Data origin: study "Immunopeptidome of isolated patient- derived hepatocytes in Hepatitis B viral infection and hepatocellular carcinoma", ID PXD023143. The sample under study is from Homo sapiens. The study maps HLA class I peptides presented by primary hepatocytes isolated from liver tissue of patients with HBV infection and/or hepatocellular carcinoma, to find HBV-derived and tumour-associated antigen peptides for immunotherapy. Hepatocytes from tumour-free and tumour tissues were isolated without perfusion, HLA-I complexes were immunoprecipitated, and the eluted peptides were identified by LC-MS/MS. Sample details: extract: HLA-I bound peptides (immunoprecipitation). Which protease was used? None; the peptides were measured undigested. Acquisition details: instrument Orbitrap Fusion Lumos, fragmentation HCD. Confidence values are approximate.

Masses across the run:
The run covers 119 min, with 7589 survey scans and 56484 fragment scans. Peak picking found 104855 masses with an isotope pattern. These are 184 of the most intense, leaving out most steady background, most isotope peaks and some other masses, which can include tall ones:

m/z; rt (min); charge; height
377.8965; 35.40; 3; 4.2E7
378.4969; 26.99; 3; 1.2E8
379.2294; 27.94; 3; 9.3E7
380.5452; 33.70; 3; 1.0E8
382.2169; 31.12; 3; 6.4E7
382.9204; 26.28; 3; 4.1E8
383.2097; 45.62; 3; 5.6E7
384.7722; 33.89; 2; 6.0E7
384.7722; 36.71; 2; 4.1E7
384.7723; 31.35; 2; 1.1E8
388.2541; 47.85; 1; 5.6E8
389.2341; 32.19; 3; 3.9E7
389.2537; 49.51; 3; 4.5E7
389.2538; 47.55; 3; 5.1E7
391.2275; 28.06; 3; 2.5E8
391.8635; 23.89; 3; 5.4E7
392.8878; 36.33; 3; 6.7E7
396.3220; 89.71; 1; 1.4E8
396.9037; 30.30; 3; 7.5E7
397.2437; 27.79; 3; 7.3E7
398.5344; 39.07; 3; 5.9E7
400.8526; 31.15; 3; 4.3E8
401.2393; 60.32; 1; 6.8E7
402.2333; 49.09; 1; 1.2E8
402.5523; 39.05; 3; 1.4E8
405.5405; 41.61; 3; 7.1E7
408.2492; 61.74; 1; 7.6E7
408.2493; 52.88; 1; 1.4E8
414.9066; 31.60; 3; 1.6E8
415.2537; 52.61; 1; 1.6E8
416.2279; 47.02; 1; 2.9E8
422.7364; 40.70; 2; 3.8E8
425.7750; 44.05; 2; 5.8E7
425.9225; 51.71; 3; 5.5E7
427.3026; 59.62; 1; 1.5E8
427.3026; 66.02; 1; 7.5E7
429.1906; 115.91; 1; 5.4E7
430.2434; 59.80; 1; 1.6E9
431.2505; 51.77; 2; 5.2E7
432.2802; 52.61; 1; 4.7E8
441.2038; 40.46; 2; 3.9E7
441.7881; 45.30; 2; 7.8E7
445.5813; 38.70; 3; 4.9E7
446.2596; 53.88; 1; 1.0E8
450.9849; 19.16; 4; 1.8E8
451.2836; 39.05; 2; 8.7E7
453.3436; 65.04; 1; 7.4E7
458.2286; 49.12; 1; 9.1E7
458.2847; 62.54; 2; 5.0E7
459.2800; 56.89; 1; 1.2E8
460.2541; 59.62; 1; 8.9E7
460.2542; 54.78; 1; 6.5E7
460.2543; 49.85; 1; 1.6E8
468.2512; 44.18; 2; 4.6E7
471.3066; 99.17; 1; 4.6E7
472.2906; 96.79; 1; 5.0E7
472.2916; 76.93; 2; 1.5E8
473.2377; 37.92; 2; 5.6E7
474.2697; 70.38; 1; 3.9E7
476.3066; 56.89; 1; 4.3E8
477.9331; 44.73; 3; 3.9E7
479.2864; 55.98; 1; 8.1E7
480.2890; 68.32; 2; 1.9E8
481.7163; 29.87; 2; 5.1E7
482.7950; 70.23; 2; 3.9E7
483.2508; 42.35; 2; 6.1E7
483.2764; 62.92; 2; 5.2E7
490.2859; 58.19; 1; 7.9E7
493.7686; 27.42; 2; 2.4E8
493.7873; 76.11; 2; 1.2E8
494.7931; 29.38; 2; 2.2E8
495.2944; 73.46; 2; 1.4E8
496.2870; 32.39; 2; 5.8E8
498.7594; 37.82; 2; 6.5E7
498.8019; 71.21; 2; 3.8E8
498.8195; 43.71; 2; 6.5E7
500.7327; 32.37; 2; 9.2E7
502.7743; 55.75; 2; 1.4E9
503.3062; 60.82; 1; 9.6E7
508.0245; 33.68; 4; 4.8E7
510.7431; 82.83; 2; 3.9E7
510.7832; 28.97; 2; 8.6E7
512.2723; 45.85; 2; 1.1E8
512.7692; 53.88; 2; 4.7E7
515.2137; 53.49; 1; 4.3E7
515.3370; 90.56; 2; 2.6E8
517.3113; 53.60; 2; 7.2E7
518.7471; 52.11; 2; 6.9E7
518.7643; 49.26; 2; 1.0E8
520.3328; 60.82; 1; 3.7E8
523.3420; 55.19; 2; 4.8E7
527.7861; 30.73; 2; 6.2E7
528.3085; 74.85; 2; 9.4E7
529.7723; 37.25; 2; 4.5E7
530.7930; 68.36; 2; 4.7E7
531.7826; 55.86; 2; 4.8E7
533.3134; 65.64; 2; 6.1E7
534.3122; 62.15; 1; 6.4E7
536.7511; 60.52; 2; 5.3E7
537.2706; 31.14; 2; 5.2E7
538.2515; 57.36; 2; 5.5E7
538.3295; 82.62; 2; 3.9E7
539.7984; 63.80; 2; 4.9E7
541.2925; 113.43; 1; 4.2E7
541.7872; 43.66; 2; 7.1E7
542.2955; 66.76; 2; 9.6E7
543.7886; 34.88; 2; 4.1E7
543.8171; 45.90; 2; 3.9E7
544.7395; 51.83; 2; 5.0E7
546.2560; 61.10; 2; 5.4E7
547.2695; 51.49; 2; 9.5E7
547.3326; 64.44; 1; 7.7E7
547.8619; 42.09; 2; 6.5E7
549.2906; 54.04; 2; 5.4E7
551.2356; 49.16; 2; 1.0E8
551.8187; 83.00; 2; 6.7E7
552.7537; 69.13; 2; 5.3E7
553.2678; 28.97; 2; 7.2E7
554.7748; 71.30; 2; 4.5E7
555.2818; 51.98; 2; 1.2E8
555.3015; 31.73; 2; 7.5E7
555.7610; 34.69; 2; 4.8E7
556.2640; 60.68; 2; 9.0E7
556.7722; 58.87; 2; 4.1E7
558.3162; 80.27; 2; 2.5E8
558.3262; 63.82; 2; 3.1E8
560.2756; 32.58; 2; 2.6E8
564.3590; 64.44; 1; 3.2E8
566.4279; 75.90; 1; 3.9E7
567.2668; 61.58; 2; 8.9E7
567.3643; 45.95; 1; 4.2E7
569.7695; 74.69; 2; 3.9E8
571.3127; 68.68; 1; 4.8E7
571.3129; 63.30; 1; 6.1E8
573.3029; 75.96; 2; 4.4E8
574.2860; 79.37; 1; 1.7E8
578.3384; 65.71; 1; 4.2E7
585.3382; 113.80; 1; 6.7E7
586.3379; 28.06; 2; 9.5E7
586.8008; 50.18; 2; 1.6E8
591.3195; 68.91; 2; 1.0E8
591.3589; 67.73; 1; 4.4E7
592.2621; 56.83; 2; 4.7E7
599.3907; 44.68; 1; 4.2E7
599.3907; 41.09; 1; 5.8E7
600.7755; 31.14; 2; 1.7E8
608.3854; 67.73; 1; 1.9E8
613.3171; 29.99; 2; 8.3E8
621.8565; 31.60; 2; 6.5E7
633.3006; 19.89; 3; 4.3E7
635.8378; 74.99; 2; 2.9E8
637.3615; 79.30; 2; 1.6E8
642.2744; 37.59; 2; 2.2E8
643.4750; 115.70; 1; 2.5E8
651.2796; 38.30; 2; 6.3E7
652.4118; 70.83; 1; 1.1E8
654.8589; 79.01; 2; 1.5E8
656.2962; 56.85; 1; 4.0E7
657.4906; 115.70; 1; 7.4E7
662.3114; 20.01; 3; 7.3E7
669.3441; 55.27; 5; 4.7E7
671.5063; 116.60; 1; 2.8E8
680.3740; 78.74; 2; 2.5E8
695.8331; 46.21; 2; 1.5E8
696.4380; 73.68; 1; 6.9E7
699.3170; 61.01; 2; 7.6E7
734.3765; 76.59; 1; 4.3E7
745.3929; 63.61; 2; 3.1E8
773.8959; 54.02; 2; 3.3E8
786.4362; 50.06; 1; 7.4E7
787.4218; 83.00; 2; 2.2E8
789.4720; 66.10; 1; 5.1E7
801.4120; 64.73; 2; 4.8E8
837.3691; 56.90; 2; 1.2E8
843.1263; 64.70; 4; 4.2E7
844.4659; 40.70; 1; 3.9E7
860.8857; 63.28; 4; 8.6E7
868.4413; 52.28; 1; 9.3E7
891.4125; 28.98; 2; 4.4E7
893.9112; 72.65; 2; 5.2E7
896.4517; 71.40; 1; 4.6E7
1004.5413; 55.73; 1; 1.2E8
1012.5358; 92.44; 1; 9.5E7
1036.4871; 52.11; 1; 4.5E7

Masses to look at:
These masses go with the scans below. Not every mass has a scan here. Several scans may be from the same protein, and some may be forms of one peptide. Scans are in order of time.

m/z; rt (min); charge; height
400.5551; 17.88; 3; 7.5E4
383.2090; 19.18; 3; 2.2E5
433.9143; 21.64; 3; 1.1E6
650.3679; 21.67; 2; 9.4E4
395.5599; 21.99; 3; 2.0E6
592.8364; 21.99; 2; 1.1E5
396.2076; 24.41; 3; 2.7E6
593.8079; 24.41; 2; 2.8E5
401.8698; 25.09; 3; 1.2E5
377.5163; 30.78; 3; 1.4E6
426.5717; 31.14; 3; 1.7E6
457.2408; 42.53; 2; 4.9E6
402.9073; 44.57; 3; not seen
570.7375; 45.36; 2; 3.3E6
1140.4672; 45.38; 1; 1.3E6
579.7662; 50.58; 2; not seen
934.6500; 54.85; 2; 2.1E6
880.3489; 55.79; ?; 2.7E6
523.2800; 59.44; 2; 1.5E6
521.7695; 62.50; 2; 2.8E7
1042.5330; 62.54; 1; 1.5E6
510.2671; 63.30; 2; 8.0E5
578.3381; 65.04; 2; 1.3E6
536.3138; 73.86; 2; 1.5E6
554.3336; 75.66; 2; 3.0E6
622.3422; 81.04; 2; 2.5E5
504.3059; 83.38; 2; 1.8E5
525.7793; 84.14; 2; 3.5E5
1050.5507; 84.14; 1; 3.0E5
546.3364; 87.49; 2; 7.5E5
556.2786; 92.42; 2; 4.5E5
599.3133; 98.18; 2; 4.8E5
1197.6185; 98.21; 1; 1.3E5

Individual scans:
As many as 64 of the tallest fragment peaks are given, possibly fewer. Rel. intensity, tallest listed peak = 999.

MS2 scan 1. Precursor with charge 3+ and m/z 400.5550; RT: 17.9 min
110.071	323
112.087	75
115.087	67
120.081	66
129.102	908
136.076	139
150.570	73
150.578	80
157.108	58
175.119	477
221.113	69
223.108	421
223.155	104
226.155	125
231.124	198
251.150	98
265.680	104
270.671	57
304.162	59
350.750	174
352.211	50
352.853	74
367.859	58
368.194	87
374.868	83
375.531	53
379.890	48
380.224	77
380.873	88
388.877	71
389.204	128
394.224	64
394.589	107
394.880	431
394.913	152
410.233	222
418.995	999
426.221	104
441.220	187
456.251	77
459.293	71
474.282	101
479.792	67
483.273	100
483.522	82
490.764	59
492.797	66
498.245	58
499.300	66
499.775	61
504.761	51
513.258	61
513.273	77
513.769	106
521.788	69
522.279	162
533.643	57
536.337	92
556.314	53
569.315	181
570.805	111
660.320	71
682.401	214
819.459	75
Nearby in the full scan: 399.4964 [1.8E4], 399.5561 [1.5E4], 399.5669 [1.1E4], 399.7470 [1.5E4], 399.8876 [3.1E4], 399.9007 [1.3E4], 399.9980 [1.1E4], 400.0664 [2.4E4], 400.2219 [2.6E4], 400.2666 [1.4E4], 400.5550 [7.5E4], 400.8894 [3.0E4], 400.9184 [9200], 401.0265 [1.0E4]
Putative IDs:
1) RVQRFSHNR (prob. 99%)
From: Serine/threonine-protein kinase 25 (STK25, O00506)
What each peak is: [(110.07, "H immonium"), (112.09, "R-NH3 immonium"), (120.08, "b2-NH3^2"), (157.11, "y1-H2O"), (175.12, "y1"), (270.67, "b4^2"), (394.88, "parent-NH3^3"), (426.22, "y3"), (456.25, "b7^2"), (504.76, "b8-NH3^2"), (513.26, "y4"), (513.27, "b8^2"), (513.77, "y8-NH3^2"), (522.28, "y8^2"), (660.32, "y5")]

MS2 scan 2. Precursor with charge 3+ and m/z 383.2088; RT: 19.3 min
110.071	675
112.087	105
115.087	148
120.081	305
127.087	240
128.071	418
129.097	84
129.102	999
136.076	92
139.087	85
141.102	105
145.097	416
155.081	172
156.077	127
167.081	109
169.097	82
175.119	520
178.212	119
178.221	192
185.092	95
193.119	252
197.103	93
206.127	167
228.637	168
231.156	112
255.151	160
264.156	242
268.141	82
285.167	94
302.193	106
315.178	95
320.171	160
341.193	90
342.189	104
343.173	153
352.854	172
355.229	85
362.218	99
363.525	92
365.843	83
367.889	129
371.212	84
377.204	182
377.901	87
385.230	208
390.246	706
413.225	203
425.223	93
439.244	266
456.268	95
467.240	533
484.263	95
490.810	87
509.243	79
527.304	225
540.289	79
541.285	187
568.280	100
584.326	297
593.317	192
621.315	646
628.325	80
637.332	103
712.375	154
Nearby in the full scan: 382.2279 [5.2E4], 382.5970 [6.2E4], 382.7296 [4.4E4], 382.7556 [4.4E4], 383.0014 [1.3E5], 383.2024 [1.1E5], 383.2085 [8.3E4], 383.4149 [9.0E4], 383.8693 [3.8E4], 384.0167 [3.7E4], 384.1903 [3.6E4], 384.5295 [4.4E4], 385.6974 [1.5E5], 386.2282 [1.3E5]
Putative IDs:
1) RYFPGHSKR (prob. 99%)
From: WD repeat-containing protein 82 (WDR82, Q6UXN9)
What each peak is: [(110.07, "H immonium"), (112.09, "R-NH3 immonium"), (120.08, "F immonium"), (127.09, "int PG-CO"), (136.08, "Y immonium"), (155.08, "int PG"), (175.12, "y1"), (255.15, "y4-H2O^2"), (264.16, "y4^2"), (320.17, "b2"), (341.19, "y6^2"), (377.20, "parent-H2O^3"), (390.25, "y3"), (439.24, "a3"), (467.24, "b3"), (527.30, "y4"), (584.33, "y5"), (593.32, "a5"), (621.32, "b5")]

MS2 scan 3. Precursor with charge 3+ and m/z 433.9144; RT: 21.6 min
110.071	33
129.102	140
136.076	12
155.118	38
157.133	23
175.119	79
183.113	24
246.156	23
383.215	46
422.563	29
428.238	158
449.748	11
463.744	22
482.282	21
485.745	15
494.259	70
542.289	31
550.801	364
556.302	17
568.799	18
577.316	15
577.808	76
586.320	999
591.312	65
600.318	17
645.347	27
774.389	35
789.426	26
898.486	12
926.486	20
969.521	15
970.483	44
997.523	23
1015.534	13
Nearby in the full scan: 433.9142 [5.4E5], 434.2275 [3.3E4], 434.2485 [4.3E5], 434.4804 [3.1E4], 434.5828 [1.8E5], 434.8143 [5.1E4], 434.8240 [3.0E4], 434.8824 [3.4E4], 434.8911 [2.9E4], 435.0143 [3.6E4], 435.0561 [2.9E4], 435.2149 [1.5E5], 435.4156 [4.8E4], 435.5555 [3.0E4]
Putative IDs:
1) KALGREYVHAR (prob. 99%)
From: Bcl-2-related ovarian killer protein (BOK, Q9UMX3)
What each peak is: [(110.07, "H immonium"), (136.08, "Y immonium"), (175.12, "y1"), (183.11, "b2-NH3"), (246.16, "y2"), (383.22, "y3"), (428.24, "parent-NH3^3"), (482.28, "y4"), (485.75, "y8-NH3^2"), (494.26, "y8^2"), (542.29, "y9-NH3^2"), (550.80, "y9^2"), (577.32, "y10-H2O^2"), (577.81, "y10-NH3^2"), (586.32, "y10^2"), (645.35, "y5"), (774.39, "y6"), (970.48, "y8-NH3")]

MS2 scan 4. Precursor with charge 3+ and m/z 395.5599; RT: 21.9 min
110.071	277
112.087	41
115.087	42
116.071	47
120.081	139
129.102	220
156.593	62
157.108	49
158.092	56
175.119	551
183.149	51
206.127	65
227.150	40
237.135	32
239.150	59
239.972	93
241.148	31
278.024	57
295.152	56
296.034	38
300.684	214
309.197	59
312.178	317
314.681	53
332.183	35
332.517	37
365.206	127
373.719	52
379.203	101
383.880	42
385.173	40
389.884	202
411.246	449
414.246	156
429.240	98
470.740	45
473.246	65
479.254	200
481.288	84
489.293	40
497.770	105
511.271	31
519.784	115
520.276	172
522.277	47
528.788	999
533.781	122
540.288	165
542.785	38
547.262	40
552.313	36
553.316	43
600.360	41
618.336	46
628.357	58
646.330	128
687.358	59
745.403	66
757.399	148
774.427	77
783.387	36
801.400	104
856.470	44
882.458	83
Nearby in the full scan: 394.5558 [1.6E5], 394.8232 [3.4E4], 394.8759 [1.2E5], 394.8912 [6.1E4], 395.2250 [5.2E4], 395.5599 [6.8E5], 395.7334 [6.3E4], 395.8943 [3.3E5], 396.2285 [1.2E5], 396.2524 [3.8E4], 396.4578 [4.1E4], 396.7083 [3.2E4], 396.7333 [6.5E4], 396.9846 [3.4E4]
Putative IDs:
1) KVRNFEVHR (prob. 99%)
From: Mitochondrial inner membrane protease subunit 2 (IMMP2L, Q96T52)
What each peak is: [(110.07, "H immonium"), (112.09, "R-NH3 immonium"), (120.08, "F immonium"), (156.59, "y2^2"), (157.11, "y1-H2O"), (158.09, "y1-NH3"), (175.12, "y1"), (206.13, "y3^2"), (237.14, "int VH"), (241.15, "b4-NH3^2"), (295.15, "y2-NH3"), (312.18, "y2"), (314.68, "b5-NH3^2"), (379.20, "b6-NH3^2"), (389.88, "parent-NH3^3"), (411.25, "y3"), (470.74, "y7-NH3^2"), (479.25, "y7^2"), (481.29, "b4-NH3"), (519.78, "y8-H2O^2"), (520.28, "y8-NH3^2"), (522.28, "y4-H2O"), (528.79, "y8^2"), (540.29, "y4"), (547.26, "int RNFE"), (628.36, "b5-NH3"), (687.36, "y5"), (757.40, "b6-NH3"), (774.43, "b6"), (783.39, "y6-H2O"), (801.40, "y6"), (856.47, "b7-NH3")]

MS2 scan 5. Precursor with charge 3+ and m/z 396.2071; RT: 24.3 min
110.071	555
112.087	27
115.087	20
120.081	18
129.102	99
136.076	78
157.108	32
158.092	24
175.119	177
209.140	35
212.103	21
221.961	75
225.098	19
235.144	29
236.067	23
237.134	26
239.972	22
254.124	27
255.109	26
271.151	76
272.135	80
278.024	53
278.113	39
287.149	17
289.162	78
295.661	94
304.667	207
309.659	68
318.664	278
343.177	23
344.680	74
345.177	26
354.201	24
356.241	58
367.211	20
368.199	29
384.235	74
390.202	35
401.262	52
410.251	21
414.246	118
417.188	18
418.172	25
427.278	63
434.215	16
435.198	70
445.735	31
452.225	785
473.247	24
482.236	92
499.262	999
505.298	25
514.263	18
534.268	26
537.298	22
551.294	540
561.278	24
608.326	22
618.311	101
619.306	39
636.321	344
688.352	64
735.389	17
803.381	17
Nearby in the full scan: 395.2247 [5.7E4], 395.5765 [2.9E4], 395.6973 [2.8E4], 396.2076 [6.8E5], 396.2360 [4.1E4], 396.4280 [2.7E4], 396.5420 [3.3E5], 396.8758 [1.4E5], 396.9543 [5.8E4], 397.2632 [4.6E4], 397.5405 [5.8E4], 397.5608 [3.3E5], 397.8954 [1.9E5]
Putative IDs:
1) RNLDHVYNR (prob. 99%)
From: Leukocyte antigen CD37 (CD37, P11049)
What each peak is: [(110.07, "H immonium"), (112.09, "R-NH3 immonium"), (136.08, "Y immonium"), (157.11, "y1-H2O"), (158.09, "y1-NH3"), (175.12, "y1"), (209.14, "int HV-CO"), (237.13, "int HV"), (254.12, "b2-NH3"), (271.15, "b2"), (272.14, "y2-NH3"), (278.11, "int YN"), (289.16, "y2"), (309.66, "b5-H2O^2"), (318.66, "b5^2"), (344.68, "y5^2"), (356.24, "a3"), (367.21, "b3-NH3"), (368.20, "b6^2"), (384.24, "b3"), (390.20, "parent-H2O^3"), (434.22, "y3-H2O"), (435.20, "y3-NH3"), (452.23, "y3"), (482.24, "b4-NH3"), (499.26, "b4"), (534.27, "y4-NH3"), (551.29, "y4"), (608.33, "a5"), (618.31, "b5-H2O"), (636.32, "b5"), (688.35, "y5"), (735.39, "b6"), (803.38, "y6")]

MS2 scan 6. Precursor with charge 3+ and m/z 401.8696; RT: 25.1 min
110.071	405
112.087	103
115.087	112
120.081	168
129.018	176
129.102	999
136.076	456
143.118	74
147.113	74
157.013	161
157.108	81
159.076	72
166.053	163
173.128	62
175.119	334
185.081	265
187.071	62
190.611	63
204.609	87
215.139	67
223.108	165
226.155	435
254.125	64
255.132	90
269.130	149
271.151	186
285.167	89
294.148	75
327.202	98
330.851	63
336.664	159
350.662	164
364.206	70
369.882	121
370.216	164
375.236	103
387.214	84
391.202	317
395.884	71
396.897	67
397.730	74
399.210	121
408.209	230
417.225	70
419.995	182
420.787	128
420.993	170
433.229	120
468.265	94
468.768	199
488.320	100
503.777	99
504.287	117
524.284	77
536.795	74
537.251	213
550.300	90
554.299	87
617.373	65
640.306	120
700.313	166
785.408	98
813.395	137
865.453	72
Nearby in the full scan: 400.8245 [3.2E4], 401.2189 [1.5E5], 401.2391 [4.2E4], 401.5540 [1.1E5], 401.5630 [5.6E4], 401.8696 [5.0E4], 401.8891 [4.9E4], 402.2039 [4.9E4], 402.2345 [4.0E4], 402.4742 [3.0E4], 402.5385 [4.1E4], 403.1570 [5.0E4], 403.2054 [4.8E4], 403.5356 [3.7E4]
Putative IDs:
1) NRHEYLPKM[Oxidation] (prob. 99%)
From: Autophagy-related protein 101 (ATG101, Q9BSB4)
What each peak is: [(110.07, "H immonium"), (112.09, "R-NH3 immonium"), (136.08, "Y immonium"), (166.05, "y1"), (204.61, "b3^2"), (254.13, "b2-NH3"), (269.13, "b4^2"), (271.15, "b2"), (294.15, "y2"), (327.20, "y3-CH4SO"), (350.66, "b5^2"), (391.20, "y3"), (408.21, "b3"), (504.29, "y4"), (537.25, "b4"), (700.31, "b5"), (785.41, "a6"), (813.40, "b6")]

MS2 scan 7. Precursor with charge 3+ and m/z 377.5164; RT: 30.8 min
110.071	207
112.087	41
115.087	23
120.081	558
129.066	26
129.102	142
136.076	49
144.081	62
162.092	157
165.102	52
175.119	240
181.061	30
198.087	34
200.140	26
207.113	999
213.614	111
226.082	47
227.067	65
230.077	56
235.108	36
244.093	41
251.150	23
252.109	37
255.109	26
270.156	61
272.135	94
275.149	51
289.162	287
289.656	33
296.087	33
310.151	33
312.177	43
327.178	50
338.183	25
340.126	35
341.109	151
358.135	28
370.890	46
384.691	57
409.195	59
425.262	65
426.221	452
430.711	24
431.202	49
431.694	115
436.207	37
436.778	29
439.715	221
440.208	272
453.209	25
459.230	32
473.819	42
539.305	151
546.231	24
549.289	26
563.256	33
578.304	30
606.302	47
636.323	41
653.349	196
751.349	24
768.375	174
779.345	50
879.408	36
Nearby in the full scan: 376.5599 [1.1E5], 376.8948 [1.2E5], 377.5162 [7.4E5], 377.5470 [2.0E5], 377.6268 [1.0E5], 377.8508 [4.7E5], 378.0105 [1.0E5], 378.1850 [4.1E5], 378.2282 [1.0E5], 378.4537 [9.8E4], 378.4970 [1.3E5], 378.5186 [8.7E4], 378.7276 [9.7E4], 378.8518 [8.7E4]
Putative IDs:
1) SFQDNLHNR (prob. 99%)
From: Zinc finger matrin-type protein 5 (ZMAT5, Q9UDW3)
What each peak is: [(110.07, "H immonium"), (112.09, "R-NH3 immonium"), (120.08, "F immonium"), (175.12, "y1"), (207.11, "a2"), (213.61, "y3^2"), (230.08, "int DN"), (235.11, "b2"), (244.09, "int QD"), (251.15, "int LH"), (252.11, "int HN"), (270.16, "y4^2"), (272.14, "y2-NH3"), (289.16, "y2"), (327.18, "y5^2"), (358.14, "int QDN"), (384.69, "y6^2"), (409.20, "y3-NH3"), (426.22, "y3"), (439.72, "y7-H2O^2"), (440.21, "y7-NH3^2"), (539.31, "y4"), (636.32, "y5-NH3"), (653.35, "y5"), (751.35, "y6-NH3"), (768.38, "y6"), (879.41, "y7-NH3")]

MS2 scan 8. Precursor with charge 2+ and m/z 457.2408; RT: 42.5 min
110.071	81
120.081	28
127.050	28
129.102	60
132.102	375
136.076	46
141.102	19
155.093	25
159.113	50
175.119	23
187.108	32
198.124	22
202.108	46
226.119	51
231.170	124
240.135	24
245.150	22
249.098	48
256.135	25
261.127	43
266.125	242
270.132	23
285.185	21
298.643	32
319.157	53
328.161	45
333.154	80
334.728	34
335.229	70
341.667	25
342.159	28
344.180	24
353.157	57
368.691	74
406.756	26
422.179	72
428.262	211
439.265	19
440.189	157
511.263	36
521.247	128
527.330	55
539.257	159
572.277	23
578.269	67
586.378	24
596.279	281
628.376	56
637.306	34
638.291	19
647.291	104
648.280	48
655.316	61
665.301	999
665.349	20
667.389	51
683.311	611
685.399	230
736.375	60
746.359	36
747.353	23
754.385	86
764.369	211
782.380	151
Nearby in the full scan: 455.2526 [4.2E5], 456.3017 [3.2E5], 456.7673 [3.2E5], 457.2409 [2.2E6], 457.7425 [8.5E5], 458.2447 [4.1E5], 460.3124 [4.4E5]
Putative IDs:
1) HQSSVGSVL (prob. 99%)
From: Utrophin (UTRN, P46939)
What each peak is: [(110.07, "H immonium"), (132.10, "y1"), (159.11, "int SV-CO"), (187.11, "int SV"), (231.17, "y2"), (249.10, "b2-NH3"), (261.13, "b5-H2O^2"), (266.13, "b2"), (270.13, "b5^2"), (298.64, "b6^2"), (333.15, "b7-H2O^2"), (342.16, "b7^2"), (353.16, "b3"), (422.18, "b4-H2O"), (440.19, "b4"), (511.26, "a5"), (521.25, "b5-H2O"), (539.26, "b5"), (578.27, "b6-H2O"), (596.28, "b6"), (655.32, "a7"), (665.30, "b7-H2O"), (683.31, "b7"), (754.39, "a8"), (764.37, "b8-H2O"), (782.38, "b8")]

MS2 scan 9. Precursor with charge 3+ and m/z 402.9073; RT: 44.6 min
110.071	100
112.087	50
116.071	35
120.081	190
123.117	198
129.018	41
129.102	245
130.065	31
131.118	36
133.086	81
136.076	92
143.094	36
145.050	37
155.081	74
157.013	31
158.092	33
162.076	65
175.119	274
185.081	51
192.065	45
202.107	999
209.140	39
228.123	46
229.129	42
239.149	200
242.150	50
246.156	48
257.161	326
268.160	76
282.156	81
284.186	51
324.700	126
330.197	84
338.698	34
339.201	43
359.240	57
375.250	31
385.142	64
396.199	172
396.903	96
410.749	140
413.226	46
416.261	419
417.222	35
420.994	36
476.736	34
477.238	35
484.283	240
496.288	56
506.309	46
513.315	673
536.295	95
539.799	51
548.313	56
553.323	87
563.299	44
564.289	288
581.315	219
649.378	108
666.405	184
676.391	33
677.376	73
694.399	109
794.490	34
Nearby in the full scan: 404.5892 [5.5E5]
Putative IDs:
1) QQRPALPGLAR (prob. 99%)
From: HEAT repeat-containing protein 3 (HEATR3, Q7Z4Q2)
What each peak is: [(112.09, "R-NH3 immonium"), (155.08, "int PG"), (158.09, "y1-NH3"), (175.12, "y1"), (229.13, "a2"), (242.15, "int GLA"), (246.16, "y2"), (257.16, "y5^2"), (282.16, "b5-H2O^2"), (338.70, "b6-H2O^2"), (339.20, "int ALPG"), (359.24, "y3"), (396.20, "b3-NH3"), (396.90, "parent-H2O^3"), (413.23, "b3"), (416.26, "y4"), (496.29, "y5-NH3"), (513.32, "y5"), (553.32, "a5"), (563.30, "b5-H2O"), (564.29, "b5-NH3"), (581.32, "b5"), (666.41, "a6"), (676.39, "b6-H2O"), (677.38, "b6-NH3"), (694.40, "b6"), (794.49, "y8")]

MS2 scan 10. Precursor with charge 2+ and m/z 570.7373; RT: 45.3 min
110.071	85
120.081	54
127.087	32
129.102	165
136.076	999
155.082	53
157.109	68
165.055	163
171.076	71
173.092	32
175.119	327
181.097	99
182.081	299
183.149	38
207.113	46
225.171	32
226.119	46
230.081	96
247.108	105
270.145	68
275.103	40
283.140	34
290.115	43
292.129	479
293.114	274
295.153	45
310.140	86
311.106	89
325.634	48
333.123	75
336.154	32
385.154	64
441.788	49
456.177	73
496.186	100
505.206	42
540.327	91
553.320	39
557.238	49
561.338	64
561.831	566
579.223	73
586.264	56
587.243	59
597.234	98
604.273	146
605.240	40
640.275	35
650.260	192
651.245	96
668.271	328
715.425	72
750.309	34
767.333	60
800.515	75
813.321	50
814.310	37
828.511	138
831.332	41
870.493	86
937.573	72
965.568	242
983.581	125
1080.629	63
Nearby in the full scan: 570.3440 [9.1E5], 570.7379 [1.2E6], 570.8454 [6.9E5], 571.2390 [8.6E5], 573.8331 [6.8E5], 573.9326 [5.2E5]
Putative IDs:
1) YM[Oxidation]GQTAYQY (prob. 99%)
From: Probable ATP-dependent RNA helicase DDX17 (DDX17, Q92841)
What each peak is: [(136.08, "Y immonium"), (182.08, "y1"), (247.11, "b2-CH4SO"), (292.13, "y2-H2O"), (293.11, "y2-NH3"), (310.14, "y2"), (311.11, "b2"), (333.12, "int M[Oxidation]GQ"), (336.15, "int TAY"), (456.18, "y3-NH3"), (496.19, "b4"), (579.22, "b5-H2O"), (597.23, "b5"), (604.27, "b6-CH4SO"), (640.28, "a6"), (650.26, "b6-H2O"), (651.25, "b6-NH3"), (668.27, "b6"), (767.33, "b7-CH4SO"), (813.32, "b7-H2O"), (814.31, "b7-NH3"), (831.33, "b7")]

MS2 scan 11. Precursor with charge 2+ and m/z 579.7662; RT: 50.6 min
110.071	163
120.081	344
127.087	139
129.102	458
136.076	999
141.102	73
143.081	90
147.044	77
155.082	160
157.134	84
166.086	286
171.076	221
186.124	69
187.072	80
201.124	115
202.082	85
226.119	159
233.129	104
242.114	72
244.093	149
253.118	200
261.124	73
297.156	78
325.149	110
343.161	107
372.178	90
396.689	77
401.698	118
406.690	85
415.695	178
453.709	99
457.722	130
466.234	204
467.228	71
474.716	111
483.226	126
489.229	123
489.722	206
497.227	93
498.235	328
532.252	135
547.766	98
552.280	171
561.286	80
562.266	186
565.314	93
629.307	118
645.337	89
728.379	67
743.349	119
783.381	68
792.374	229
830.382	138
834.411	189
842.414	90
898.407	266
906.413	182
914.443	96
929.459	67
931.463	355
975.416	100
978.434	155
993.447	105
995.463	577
Putative IDs:
1) YPDRIM[Oxidation]NSF (prob. 99%)
From: Tubulin beta-1 chain (TUBB1, Q9H4B7)
What each peak is: [(120.08, "F immonium"), (136.08, "Y immonium"), (166.09, "y1"), (202.08, "int NS"), (233.13, "a2"), (253.12, "y2"), (261.12, "b2"), (396.69, "b6^2"), (453.71, "b7^2"), (466.23, "y8-CH4SO^2"), (489.23, "y8-H2O^2"), (489.72, "y8-NH3^2"), (497.23, "b8^2"), (498.24, "y8^2"), (532.25, "b4"), (547.77, "parent-CH4SO^2"), (629.31, "int PDRIM[Oxidation]"), (645.34, "b5"), (743.35, "int PDRIM[Oxidation]N"), (783.38, "y6"), (792.37, "b6"), (834.41, "y7-CH4SO"), (842.41, "b7-CH4SO"), (898.41, "y7"), (906.41, "b7"), (931.46, "y8-CH4SO"), (978.43, "y8-NH3"), (993.45, "b8"), (995.46, "y8")]

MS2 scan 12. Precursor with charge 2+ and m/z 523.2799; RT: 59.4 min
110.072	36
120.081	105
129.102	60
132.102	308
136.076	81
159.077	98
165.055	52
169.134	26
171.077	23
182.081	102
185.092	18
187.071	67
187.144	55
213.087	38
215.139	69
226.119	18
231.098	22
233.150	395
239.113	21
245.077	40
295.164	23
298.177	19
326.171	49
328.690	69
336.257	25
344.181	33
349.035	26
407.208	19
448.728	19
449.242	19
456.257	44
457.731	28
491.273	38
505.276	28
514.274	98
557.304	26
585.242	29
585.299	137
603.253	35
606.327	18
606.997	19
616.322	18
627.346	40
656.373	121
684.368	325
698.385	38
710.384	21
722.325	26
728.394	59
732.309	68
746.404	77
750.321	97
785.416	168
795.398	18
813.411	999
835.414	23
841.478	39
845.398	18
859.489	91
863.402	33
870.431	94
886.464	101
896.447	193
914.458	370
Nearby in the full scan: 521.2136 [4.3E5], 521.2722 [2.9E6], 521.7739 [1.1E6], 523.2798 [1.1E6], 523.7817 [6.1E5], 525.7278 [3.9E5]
Putative IDs:
1) DAIREVETL (prob. 99%)
From: Utrophin (UTRN, P46939)
What each peak is: [(132.10, "y1"), (159.08, "a2"), (187.07, "b2"), (213.09, "int ET-H2O"), (215.14, "y2-H2O"), (231.10, "int ET"), (233.15, "y2"), (344.18, "y3-H2O"), (407.21, "b7^2"), (448.73, "b8-H2O^2"), (456.26, "b4"), (457.73, "b8^2"), (514.27, "parent-H2O^2"), (557.30, "a5"), (585.30, "b5"), (656.37, "a6"), (684.37, "b6"), (728.39, "y6-H2O"), (746.40, "y6"), (785.42, "a7"), (795.40, "b7-H2O"), (813.41, "b7"), (841.48, "y7-H2O"), (859.49, "y7"), (886.46, "a8"), (896.45, "b8-H2O"), (914.46, "b8")]

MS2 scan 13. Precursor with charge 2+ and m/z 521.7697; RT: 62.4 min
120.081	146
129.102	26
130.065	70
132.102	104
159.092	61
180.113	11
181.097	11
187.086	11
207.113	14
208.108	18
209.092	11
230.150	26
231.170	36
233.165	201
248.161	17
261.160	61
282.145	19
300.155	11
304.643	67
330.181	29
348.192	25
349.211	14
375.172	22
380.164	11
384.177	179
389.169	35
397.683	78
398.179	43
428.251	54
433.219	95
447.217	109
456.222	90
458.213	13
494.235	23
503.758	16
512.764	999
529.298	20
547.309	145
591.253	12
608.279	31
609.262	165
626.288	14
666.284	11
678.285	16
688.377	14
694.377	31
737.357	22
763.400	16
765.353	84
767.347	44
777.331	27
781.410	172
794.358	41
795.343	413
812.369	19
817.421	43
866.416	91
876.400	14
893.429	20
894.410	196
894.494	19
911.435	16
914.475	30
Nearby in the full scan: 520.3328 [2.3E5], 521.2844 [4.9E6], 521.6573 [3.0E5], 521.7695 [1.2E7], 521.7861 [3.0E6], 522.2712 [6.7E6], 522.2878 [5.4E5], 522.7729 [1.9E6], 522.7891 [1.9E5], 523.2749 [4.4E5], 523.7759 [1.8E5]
Putative IDs:
1) QPERDWVL (prob. 99%)
From: Probable ATP-dependent RNA helicase DDX17 (DDX17, Q92841)
What each peak is: [(132.10, "y1"), (159.09, "W immonium"), (208.11, "b2-H2O"), (209.09, "b2-NH3"), (231.17, "y2"), (304.64, "b5-H2O^2"), (397.68, "b6-H2O^2"), (398.18, "b6-NH3^2"), (447.22, "b7-H2O^2"), (456.22, "b7^2"), (458.21, "int RDW"), (494.24, "b4-NH3"), (512.76, "parent-H2O^2"), (608.28, "b5-H2O"), (609.26, "b5-NH3"), (626.29, "b5"), (688.38, "y5"), (794.36, "b6-H2O"), (795.34, "b6-NH3"), (812.37, "b6"), (817.42, "y6"), (893.43, "b7-H2O"), (894.41, "b7-NH3"), (911.44, "b7"), (914.48, "y7")]

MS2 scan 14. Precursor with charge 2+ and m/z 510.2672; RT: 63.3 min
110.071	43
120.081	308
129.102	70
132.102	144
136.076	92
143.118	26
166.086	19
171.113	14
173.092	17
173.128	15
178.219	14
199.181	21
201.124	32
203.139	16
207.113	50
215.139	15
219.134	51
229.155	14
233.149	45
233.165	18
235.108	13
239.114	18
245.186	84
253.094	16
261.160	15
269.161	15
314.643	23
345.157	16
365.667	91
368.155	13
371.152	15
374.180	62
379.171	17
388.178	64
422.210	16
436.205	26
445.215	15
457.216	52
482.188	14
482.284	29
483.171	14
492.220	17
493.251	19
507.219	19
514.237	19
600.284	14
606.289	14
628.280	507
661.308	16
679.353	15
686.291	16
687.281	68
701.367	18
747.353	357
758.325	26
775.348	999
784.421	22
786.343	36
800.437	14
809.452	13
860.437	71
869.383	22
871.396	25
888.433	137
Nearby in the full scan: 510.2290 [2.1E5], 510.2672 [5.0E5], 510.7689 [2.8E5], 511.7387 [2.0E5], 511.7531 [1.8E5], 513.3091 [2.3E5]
Putative IDs:
1) NRADGNFLL (prob. 99%)
From: Uncharacterized protein KIAA0930 (KIAA0930, Q6ICG6)
What each peak is: [(120.08, "F immonium"), (132.10, "y1"), (233.17, "int FL-CO"), (245.19, "y2"), (261.16, "int FL"), (314.64, "b6^2"), (379.17, "b7-H2O^2"), (388.18, "b7^2"), (436.21, "b8-NH3^2"), (457.22, "b4"), (514.24, "b5"), (600.28, "a6"), (628.28, "b6"), (747.35, "a7"), (758.33, "b7-NH3"), (775.35, "b7"), (860.44, "a8"), (888.43, "b8")]

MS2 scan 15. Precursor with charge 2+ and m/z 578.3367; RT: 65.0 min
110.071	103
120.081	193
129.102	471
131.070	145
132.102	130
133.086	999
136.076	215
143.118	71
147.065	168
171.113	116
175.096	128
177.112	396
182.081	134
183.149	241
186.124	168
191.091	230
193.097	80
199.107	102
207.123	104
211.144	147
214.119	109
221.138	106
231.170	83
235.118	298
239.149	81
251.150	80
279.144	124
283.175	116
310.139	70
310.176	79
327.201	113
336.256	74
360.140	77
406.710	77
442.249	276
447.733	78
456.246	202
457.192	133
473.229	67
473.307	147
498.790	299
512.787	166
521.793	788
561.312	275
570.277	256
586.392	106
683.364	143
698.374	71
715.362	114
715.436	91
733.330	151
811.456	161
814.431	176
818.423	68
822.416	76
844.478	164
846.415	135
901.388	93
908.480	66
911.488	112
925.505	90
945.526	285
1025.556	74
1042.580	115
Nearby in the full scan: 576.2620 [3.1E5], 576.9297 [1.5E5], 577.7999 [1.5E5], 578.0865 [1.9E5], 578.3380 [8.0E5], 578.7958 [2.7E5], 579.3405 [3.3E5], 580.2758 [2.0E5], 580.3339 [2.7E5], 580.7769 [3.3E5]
Putative IDs:
1) LPTEEIKNVL (prob. 99%)
From: Utrophin (UTRN, P46939)
What each peak is: [(132.10, "y1"), (183.15, "a2"), (211.14, "b2"), (231.17, "y2"), (327.20, "y3-H2O"), (360.14, "int TEE"), (457.19, "int PTEE"), (473.31, "y4"), (512.79, "b9^2"), (521.79, "y9^2"), (570.28, "b5"), (586.39, "y5"), (683.36, "b6"), (698.37, "int PTEEIK"), (715.44, "y6"), (811.46, "b7"), (844.48, "y7"), (908.48, "b8-NH3"), (925.51, "b8"), (945.53, "y8"), (1025.56, "y9-NH3"), (1042.58, "y9")]

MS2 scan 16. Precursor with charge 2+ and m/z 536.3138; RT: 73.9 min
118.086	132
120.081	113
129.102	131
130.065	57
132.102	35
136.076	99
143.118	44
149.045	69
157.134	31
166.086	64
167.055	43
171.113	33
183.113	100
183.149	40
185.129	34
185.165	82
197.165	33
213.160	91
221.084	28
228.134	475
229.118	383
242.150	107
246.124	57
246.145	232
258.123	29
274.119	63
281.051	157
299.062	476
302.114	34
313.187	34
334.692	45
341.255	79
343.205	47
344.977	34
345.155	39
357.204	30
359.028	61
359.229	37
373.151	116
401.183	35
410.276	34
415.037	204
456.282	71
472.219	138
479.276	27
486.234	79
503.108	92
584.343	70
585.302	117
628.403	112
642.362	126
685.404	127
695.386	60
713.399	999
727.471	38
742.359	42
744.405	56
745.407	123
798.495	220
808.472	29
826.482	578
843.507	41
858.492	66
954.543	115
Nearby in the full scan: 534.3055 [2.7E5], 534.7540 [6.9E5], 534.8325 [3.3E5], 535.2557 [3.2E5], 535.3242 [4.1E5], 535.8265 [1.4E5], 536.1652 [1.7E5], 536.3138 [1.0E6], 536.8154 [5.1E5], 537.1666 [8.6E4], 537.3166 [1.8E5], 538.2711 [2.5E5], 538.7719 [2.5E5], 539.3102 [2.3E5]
Putative IDs:
1) KIVDWAIQV (prob. 99%)
From: Acyl-CoA dehydrogenase family member 11 (ACAD11, Q709F0)
What each peak is: [(118.09, "y1"), (228.13, "y2-H2O"), (229.12, "y2-NH3"), (246.15, "y2"), (313.19, "int AIQ"), (341.26, "b3"), (357.20, "b6^2"), (359.23, "y3"), (373.15, "int DWA"), (401.18, "int VDW"), (456.28, "b4"), (472.22, "int VDWA"), (486.23, "int DWAI"), (642.36, "b5"), (685.40, "a6"), (695.39, "b6-H2O"), (713.40, "b6"), (808.47, "b7-H2O"), (826.48, "b7"), (954.54, "b8")]

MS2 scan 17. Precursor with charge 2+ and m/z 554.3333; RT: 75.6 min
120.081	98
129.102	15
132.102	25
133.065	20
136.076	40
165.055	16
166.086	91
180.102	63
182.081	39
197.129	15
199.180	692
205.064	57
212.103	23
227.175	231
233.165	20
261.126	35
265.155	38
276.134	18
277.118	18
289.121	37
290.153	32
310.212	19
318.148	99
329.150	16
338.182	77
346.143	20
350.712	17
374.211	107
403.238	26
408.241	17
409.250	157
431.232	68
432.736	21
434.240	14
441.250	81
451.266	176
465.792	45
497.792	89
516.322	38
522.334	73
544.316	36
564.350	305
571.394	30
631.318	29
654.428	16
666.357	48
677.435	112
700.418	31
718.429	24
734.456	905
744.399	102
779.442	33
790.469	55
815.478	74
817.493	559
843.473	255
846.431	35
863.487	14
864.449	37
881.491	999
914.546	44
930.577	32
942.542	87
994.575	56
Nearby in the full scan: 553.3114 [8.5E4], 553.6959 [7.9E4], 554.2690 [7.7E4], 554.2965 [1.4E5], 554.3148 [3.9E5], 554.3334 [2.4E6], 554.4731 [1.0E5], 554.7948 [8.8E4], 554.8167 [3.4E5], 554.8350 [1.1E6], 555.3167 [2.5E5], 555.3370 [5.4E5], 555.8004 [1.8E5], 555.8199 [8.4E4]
Putative IDs:
1) LIM[Oxidation]GLILRY (prob. 99%)
From: Sodium/hydrogen exchanger 9 (SLC9A9, Q8IVB4)
What each peak is: [(136.08, "Y immonium"), (182.08, "y1"), (199.18, "a2"), (205.06, "int M[Oxidation]G"), (227.18, "b2"), (261.13, "int IM[Oxidation]"), (310.21, "b3-CH4SO"), (318.15, "int IM[Oxidation]G"), (338.18, "y2"), (374.21, "b3"), (403.24, "a4"), (409.25, "y7-CH4SO^2"), (431.23, "b4"), (432.74, "y7-NH3^2"), (434.24, "y3-NH3"), (441.25, "y7^2"), (451.27, "y3"), (465.79, "y8-CH4SO^2"), (497.79, "y8^2"), (516.32, "a5"), (522.33, "parent-CH4SO^2"), (544.32, "b5"), (564.35, "y4"), (677.44, "y5"), (734.46, "y6"), (817.49, "y7-CH4SO"), (881.49, "y7"), (930.58, "y8-CH4SO"), (994.58, "y8")]

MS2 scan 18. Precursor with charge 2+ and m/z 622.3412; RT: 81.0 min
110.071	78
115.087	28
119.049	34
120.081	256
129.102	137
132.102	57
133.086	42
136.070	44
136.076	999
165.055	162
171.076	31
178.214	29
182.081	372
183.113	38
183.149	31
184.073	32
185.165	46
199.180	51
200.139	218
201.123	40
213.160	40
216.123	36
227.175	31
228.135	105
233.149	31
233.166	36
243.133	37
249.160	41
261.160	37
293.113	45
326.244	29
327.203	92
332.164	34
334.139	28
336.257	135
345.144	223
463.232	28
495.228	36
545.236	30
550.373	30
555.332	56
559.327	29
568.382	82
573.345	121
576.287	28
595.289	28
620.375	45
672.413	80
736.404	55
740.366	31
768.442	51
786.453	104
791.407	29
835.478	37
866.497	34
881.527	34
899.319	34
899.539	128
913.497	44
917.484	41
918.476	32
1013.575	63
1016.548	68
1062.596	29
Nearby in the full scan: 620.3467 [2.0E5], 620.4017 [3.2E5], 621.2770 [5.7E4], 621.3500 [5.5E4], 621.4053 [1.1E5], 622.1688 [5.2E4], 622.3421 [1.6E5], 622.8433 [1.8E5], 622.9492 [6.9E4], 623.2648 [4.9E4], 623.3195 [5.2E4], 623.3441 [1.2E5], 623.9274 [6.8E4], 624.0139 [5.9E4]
Putative IDs:
1) NLVKIMSLYY (prob. 99%)
From: Importin subunit beta-1 (KPNB1, Q14974)
What each peak is: [(136.08, "Y immonium"), (182.08, "y1"), (183.11, "int SL-H2O"), (185.17, "int LV-CO"), (200.14, "a2"), (201.12, "int SL"), (213.16, "int LV"), (228.14, "b2"), (327.20, "b3"), (332.16, "int IMS"), (345.14, "y2"), (495.23, "int MSLY"), (550.37, "b5-H2O"), (568.38, "b5"), (768.44, "b7-H2O"), (786.45, "b7"), (881.53, "b8-H2O"), (899.54, "b8"), (917.48, "y7"), (1016.55, "y8"), (1062.60, "b9")]

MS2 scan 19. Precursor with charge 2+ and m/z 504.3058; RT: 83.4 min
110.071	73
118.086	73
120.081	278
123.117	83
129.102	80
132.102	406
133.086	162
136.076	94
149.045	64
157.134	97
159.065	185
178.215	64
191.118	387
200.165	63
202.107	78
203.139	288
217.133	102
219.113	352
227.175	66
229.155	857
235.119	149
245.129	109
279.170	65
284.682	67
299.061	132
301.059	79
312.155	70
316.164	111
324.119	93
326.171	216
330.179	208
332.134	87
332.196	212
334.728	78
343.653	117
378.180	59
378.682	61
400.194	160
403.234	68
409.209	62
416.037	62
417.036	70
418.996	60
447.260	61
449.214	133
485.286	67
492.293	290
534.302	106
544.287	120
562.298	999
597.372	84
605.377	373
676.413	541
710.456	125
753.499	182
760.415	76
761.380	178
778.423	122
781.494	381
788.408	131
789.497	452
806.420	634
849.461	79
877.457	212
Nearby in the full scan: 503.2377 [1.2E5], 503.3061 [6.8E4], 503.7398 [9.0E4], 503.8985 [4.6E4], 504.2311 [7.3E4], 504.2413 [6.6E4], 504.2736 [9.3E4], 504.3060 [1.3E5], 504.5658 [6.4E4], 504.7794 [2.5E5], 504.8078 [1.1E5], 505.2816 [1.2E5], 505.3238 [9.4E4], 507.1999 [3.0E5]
Putative IDs:
1) AFLAIFVAR (prob. 99%)
From: Sodium/hydrogen exchanger 9 (SLC9A9, Q8IVB4)
What each peak is: [(120.08, "F immonium"), (191.12, "a2"), (219.11, "b2"), (332.20, "b3"), (403.23, "b4"), (492.29, "y4"), (605.38, "y5"), (676.41, "y6"), (789.50, "y7")]

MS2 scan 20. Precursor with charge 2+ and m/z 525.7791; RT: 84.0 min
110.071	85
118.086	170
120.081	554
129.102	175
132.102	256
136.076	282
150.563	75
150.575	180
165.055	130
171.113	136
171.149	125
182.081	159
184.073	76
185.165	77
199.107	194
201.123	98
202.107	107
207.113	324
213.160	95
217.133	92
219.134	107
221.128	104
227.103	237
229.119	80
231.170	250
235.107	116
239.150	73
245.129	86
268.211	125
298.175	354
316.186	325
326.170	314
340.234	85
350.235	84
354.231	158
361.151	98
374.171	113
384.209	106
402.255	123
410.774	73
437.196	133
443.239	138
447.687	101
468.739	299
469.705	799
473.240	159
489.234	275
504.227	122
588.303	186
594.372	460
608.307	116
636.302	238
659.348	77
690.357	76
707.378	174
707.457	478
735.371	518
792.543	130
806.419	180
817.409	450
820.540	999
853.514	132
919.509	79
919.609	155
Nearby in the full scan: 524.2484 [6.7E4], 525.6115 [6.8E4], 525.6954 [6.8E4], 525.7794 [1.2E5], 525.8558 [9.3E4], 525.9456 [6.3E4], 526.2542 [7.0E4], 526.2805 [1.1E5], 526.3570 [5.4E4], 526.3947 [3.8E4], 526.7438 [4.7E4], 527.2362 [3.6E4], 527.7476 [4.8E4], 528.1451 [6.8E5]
Putative IDs:
1) FPEVYVPTV (prob. 99%)
From: Transforming protein RhoA (RHOA, P61586) (or a close relative)
What each peak is: [(118.09, "y1"), (120.08, "F immonium"), (136.08, "Y immonium"), (201.12, "y2-H2O"), (217.13, "a2"), (219.13, "y2"), (245.13, "b2"), (298.18, "y3-H2O"), (316.19, "y3"), (326.17, "int PEV"), (374.17, "b3"), (473.24, "b4"), (489.23, "int PEVY"), (588.30, "int PEVYV"), (608.31, "a5"), (636.30, "b5"), (707.38, "a6"), (735.37, "b6")]

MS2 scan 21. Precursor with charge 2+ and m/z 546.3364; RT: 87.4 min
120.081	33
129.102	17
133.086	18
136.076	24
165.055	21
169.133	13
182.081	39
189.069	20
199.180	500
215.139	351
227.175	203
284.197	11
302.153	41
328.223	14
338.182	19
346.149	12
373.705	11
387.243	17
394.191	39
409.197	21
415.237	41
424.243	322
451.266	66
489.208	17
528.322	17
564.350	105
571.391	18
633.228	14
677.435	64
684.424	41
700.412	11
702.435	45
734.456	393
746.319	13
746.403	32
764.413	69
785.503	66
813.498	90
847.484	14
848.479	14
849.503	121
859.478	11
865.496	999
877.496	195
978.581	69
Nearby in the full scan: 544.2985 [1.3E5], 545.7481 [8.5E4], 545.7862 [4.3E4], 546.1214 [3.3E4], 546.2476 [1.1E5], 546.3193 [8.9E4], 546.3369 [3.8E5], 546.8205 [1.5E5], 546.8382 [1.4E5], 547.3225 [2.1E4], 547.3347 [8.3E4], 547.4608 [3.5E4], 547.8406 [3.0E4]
Relative to scan 17, this peptide measures about 15.99 Da lighter. Recurring here: that scan's b2, y1, y2, y3, y4, y5 and y6. Shifted by that mass: scan 17's b4 to 415.24, b5 to 528.32, y7 to 865.50, y8 to 978.58.
Putative IDs:
1) LIMGLILRY (prob. 99%)
From: Sodium/hydrogen exchanger 9 (SLC9A9, Q8IVB4)
What each peak is: [(136.08, "Y immonium"), (182.08, "y1"), (189.07, "int MG"), (199.18, "a2"), (227.18, "b2"), (284.20, "int GLI"), (302.15, "int IMG"), (338.18, "y2"), (387.24, "a4"), (415.24, "b4"), (451.27, "y3"), (528.32, "b5"), (564.35, "y4"), (677.44, "y5"), (734.46, "y6"), (865.50, "y7"), (978.58, "y8")]

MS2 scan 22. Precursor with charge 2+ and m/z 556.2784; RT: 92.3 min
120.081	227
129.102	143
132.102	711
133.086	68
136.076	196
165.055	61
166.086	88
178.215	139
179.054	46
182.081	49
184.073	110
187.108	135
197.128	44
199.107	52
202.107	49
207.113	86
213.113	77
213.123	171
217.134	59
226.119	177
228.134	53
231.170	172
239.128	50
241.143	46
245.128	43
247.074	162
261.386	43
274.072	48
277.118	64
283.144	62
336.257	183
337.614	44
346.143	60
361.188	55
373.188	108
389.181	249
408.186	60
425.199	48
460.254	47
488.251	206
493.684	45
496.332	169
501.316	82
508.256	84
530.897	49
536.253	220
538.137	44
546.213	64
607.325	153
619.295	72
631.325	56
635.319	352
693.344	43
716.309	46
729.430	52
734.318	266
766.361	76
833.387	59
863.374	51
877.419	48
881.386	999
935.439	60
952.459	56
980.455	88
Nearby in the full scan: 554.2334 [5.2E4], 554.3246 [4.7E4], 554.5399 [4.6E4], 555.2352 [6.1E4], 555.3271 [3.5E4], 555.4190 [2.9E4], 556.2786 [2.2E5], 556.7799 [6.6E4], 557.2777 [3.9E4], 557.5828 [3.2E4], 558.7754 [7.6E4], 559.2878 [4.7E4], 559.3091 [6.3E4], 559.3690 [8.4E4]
Putative IDs:
1) FPQYVMDVL (prob. 98%)
From: Probable ATP-dependent RNA helicase DDX17 (DDX17, Q92841)
What each peak is: [(120.08, "F immonium"), (132.10, "y1"), (136.08, "Y immonium"), (217.13, "a2"), (226.12, "int PQ"), (231.17, "y2"), (245.13, "b2"), (247.07, "int MD"), (346.14, "int VMD"), (373.19, "b3"), (389.18, "int PQY"), (488.25, "int PQYV"), (508.26, "a4"), (536.25, "b4"), (607.33, "a5"), (619.30, "int PQYVM"), (635.32, "b5"), (734.32, "int PQYVMD"), (766.36, "b6"), (863.37, "b7-H2O"), (881.39, "b7"), (952.46, "a8"), (980.46, "b8")]

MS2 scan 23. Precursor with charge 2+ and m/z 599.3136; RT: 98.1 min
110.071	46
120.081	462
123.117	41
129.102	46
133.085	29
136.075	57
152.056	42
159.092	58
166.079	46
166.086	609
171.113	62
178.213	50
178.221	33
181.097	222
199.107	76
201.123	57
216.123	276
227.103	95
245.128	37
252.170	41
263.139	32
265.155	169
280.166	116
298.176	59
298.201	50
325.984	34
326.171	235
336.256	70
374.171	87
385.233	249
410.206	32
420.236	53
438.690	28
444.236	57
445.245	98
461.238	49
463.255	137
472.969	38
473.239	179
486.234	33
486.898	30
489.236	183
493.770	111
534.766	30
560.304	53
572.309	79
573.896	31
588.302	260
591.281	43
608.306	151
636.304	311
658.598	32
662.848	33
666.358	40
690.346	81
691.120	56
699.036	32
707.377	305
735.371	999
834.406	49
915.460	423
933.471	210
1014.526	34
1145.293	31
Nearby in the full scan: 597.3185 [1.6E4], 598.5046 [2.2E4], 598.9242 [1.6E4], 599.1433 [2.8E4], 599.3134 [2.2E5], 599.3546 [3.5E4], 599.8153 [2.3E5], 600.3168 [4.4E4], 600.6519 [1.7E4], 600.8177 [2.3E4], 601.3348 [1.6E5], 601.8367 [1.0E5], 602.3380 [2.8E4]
Relative to scan 20, the neutral mass is about 147.07 Da heavier. The peaks in common include that scan's b2, b3, b4, b5 and b6. Moved by the same mass: that scan's y1 to 265.16 (y2 here), y3 to 463.26 (y4 here).
Putative IDs:
1) FPEVYVPTVF (prob. 99%)
From: Transforming protein RhoA (RHOA, P61586) (or a close relative)
What each peak is: [(120.08, "F immonium"), (136.08, "Y immonium"), (166.09, "y1"), (171.11, "int PT-CO"), (181.10, "int PT-H2O"), (199.11, "int PT"), (201.12, "int TV"), (227.10, "int PE"), (245.13, "b2"), (263.14, "int VY"), (265.16, "y2"), (280.17, "int VPT-H2O"), (298.18, "int VPT"), (326.17, "int PEV"), (374.17, "b3"), (445.25, "y4-H2O"), (461.24, "int YVPT"), (463.26, "y4"), (473.24, "b4"), (489.24, "int PEVY"), (588.30, "int PEVYV"), (608.31, "a5"), (636.30, "b5"), (707.38, "y6-H2O"), (735.37, "b6"), (915.46, "b8-H2O"), (933.47, "b8"), (1014.53, "b9-H2O")]

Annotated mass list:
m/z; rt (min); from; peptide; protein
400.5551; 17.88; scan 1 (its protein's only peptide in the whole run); RVQRFSHNR; STK25 (rests on one peptide)
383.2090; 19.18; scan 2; RYFPGHSKR; WDR82
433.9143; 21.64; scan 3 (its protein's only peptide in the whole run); KALGREYVHAR; BOK (rests on one peptide)
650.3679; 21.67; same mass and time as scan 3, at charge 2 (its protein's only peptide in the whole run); KALGREYVHAR; BOK (rests on one peptide)
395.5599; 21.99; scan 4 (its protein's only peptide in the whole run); KVRNFEVHR; IMMP2L (rests on one peptide)
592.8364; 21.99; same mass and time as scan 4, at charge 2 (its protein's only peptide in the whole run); KVRNFEVHR; IMMP2L (rests on one peptide)
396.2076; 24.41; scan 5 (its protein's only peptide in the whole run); RNLDHVYNR; CD37 (rests on one peptide)
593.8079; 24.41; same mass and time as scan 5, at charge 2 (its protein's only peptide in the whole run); RNLDHVYNR; CD37 (rests on one peptide)
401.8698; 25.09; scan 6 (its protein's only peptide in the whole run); NRHEYLPKM[Oxidation]; ATG101 (rests on one peptide)
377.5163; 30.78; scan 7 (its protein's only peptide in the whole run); SFQDNLHNR; ZMAT5 (rests on one peptide)
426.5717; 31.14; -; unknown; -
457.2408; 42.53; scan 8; HQSSVGSVL; UTRN
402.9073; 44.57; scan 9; QQRPALPGLAR; HEATR3
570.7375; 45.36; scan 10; YM[Oxidation]GQTAYQY; DDX17
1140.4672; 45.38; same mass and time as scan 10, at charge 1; YM[Oxidation]GQTAYQY; DDX17
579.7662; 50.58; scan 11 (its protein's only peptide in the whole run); YPDRIM[Oxidation]NSF; TUBB1 (rests on one peptide)
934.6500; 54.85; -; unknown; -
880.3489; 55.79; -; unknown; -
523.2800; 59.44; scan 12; DAIREVETL; UTRN
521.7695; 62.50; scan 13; QPERDWVL; DDX17
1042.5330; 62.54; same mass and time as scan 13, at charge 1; QPERDWVL; DDX17
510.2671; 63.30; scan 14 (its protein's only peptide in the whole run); NRADGNFLL; KIAA0930 (rests on one peptide)
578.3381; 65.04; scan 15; LPTEEIKNVL; UTRN
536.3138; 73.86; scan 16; KIVDWAIQV; ACAD11
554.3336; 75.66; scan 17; LIM[Oxidation]GLILRY; SLC9A9
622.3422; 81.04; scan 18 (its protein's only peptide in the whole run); NLVKIMSLYY; KPNB1 (rests on one peptide)
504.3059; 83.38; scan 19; AFLAIFVAR; SLC9A9
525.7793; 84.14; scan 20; FPEVYVPTV; RHOA (or a close relative)
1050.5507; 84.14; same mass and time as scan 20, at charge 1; FPEVYVPTV; RHOA (or a close relative)
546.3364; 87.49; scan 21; LIMGLILRY; SLC9A9
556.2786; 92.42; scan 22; FPQYVMDVL; DDX17
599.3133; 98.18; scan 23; FPEVYVPTVF; RHOA (or a close relative)
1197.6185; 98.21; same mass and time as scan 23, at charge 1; FPEVYVPTVF; RHOA (or a close relative)

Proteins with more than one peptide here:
- Scans 8, 12 and 15: 3 peptides of Utrophin (UTRN, P46939). These scans cover residues 261-269, 362-370 and 764-773 of its 3433 residues.
- Scans 10, 13 and 22: 3 peptides of Probable ATP-dependent RNA helicase DDX17 (DDX17, Q92841). These scans cover residues 178-186, 454-461 and 709-717 of its 729 residues.
- Scans 17, 19 and 21: 2 peptides of Sodium/hydrogen exchanger 9 (SLC9A9, Q8IVB4). These scans cover residues 60-68 and 400-408 of its 645 residues.
- Scans 20 and 23: 2 peptides of Transforming protein RhoA (RHOA, P61586). These scans cover residues 30-39 of its 193 residues. Each could also come from a close relative.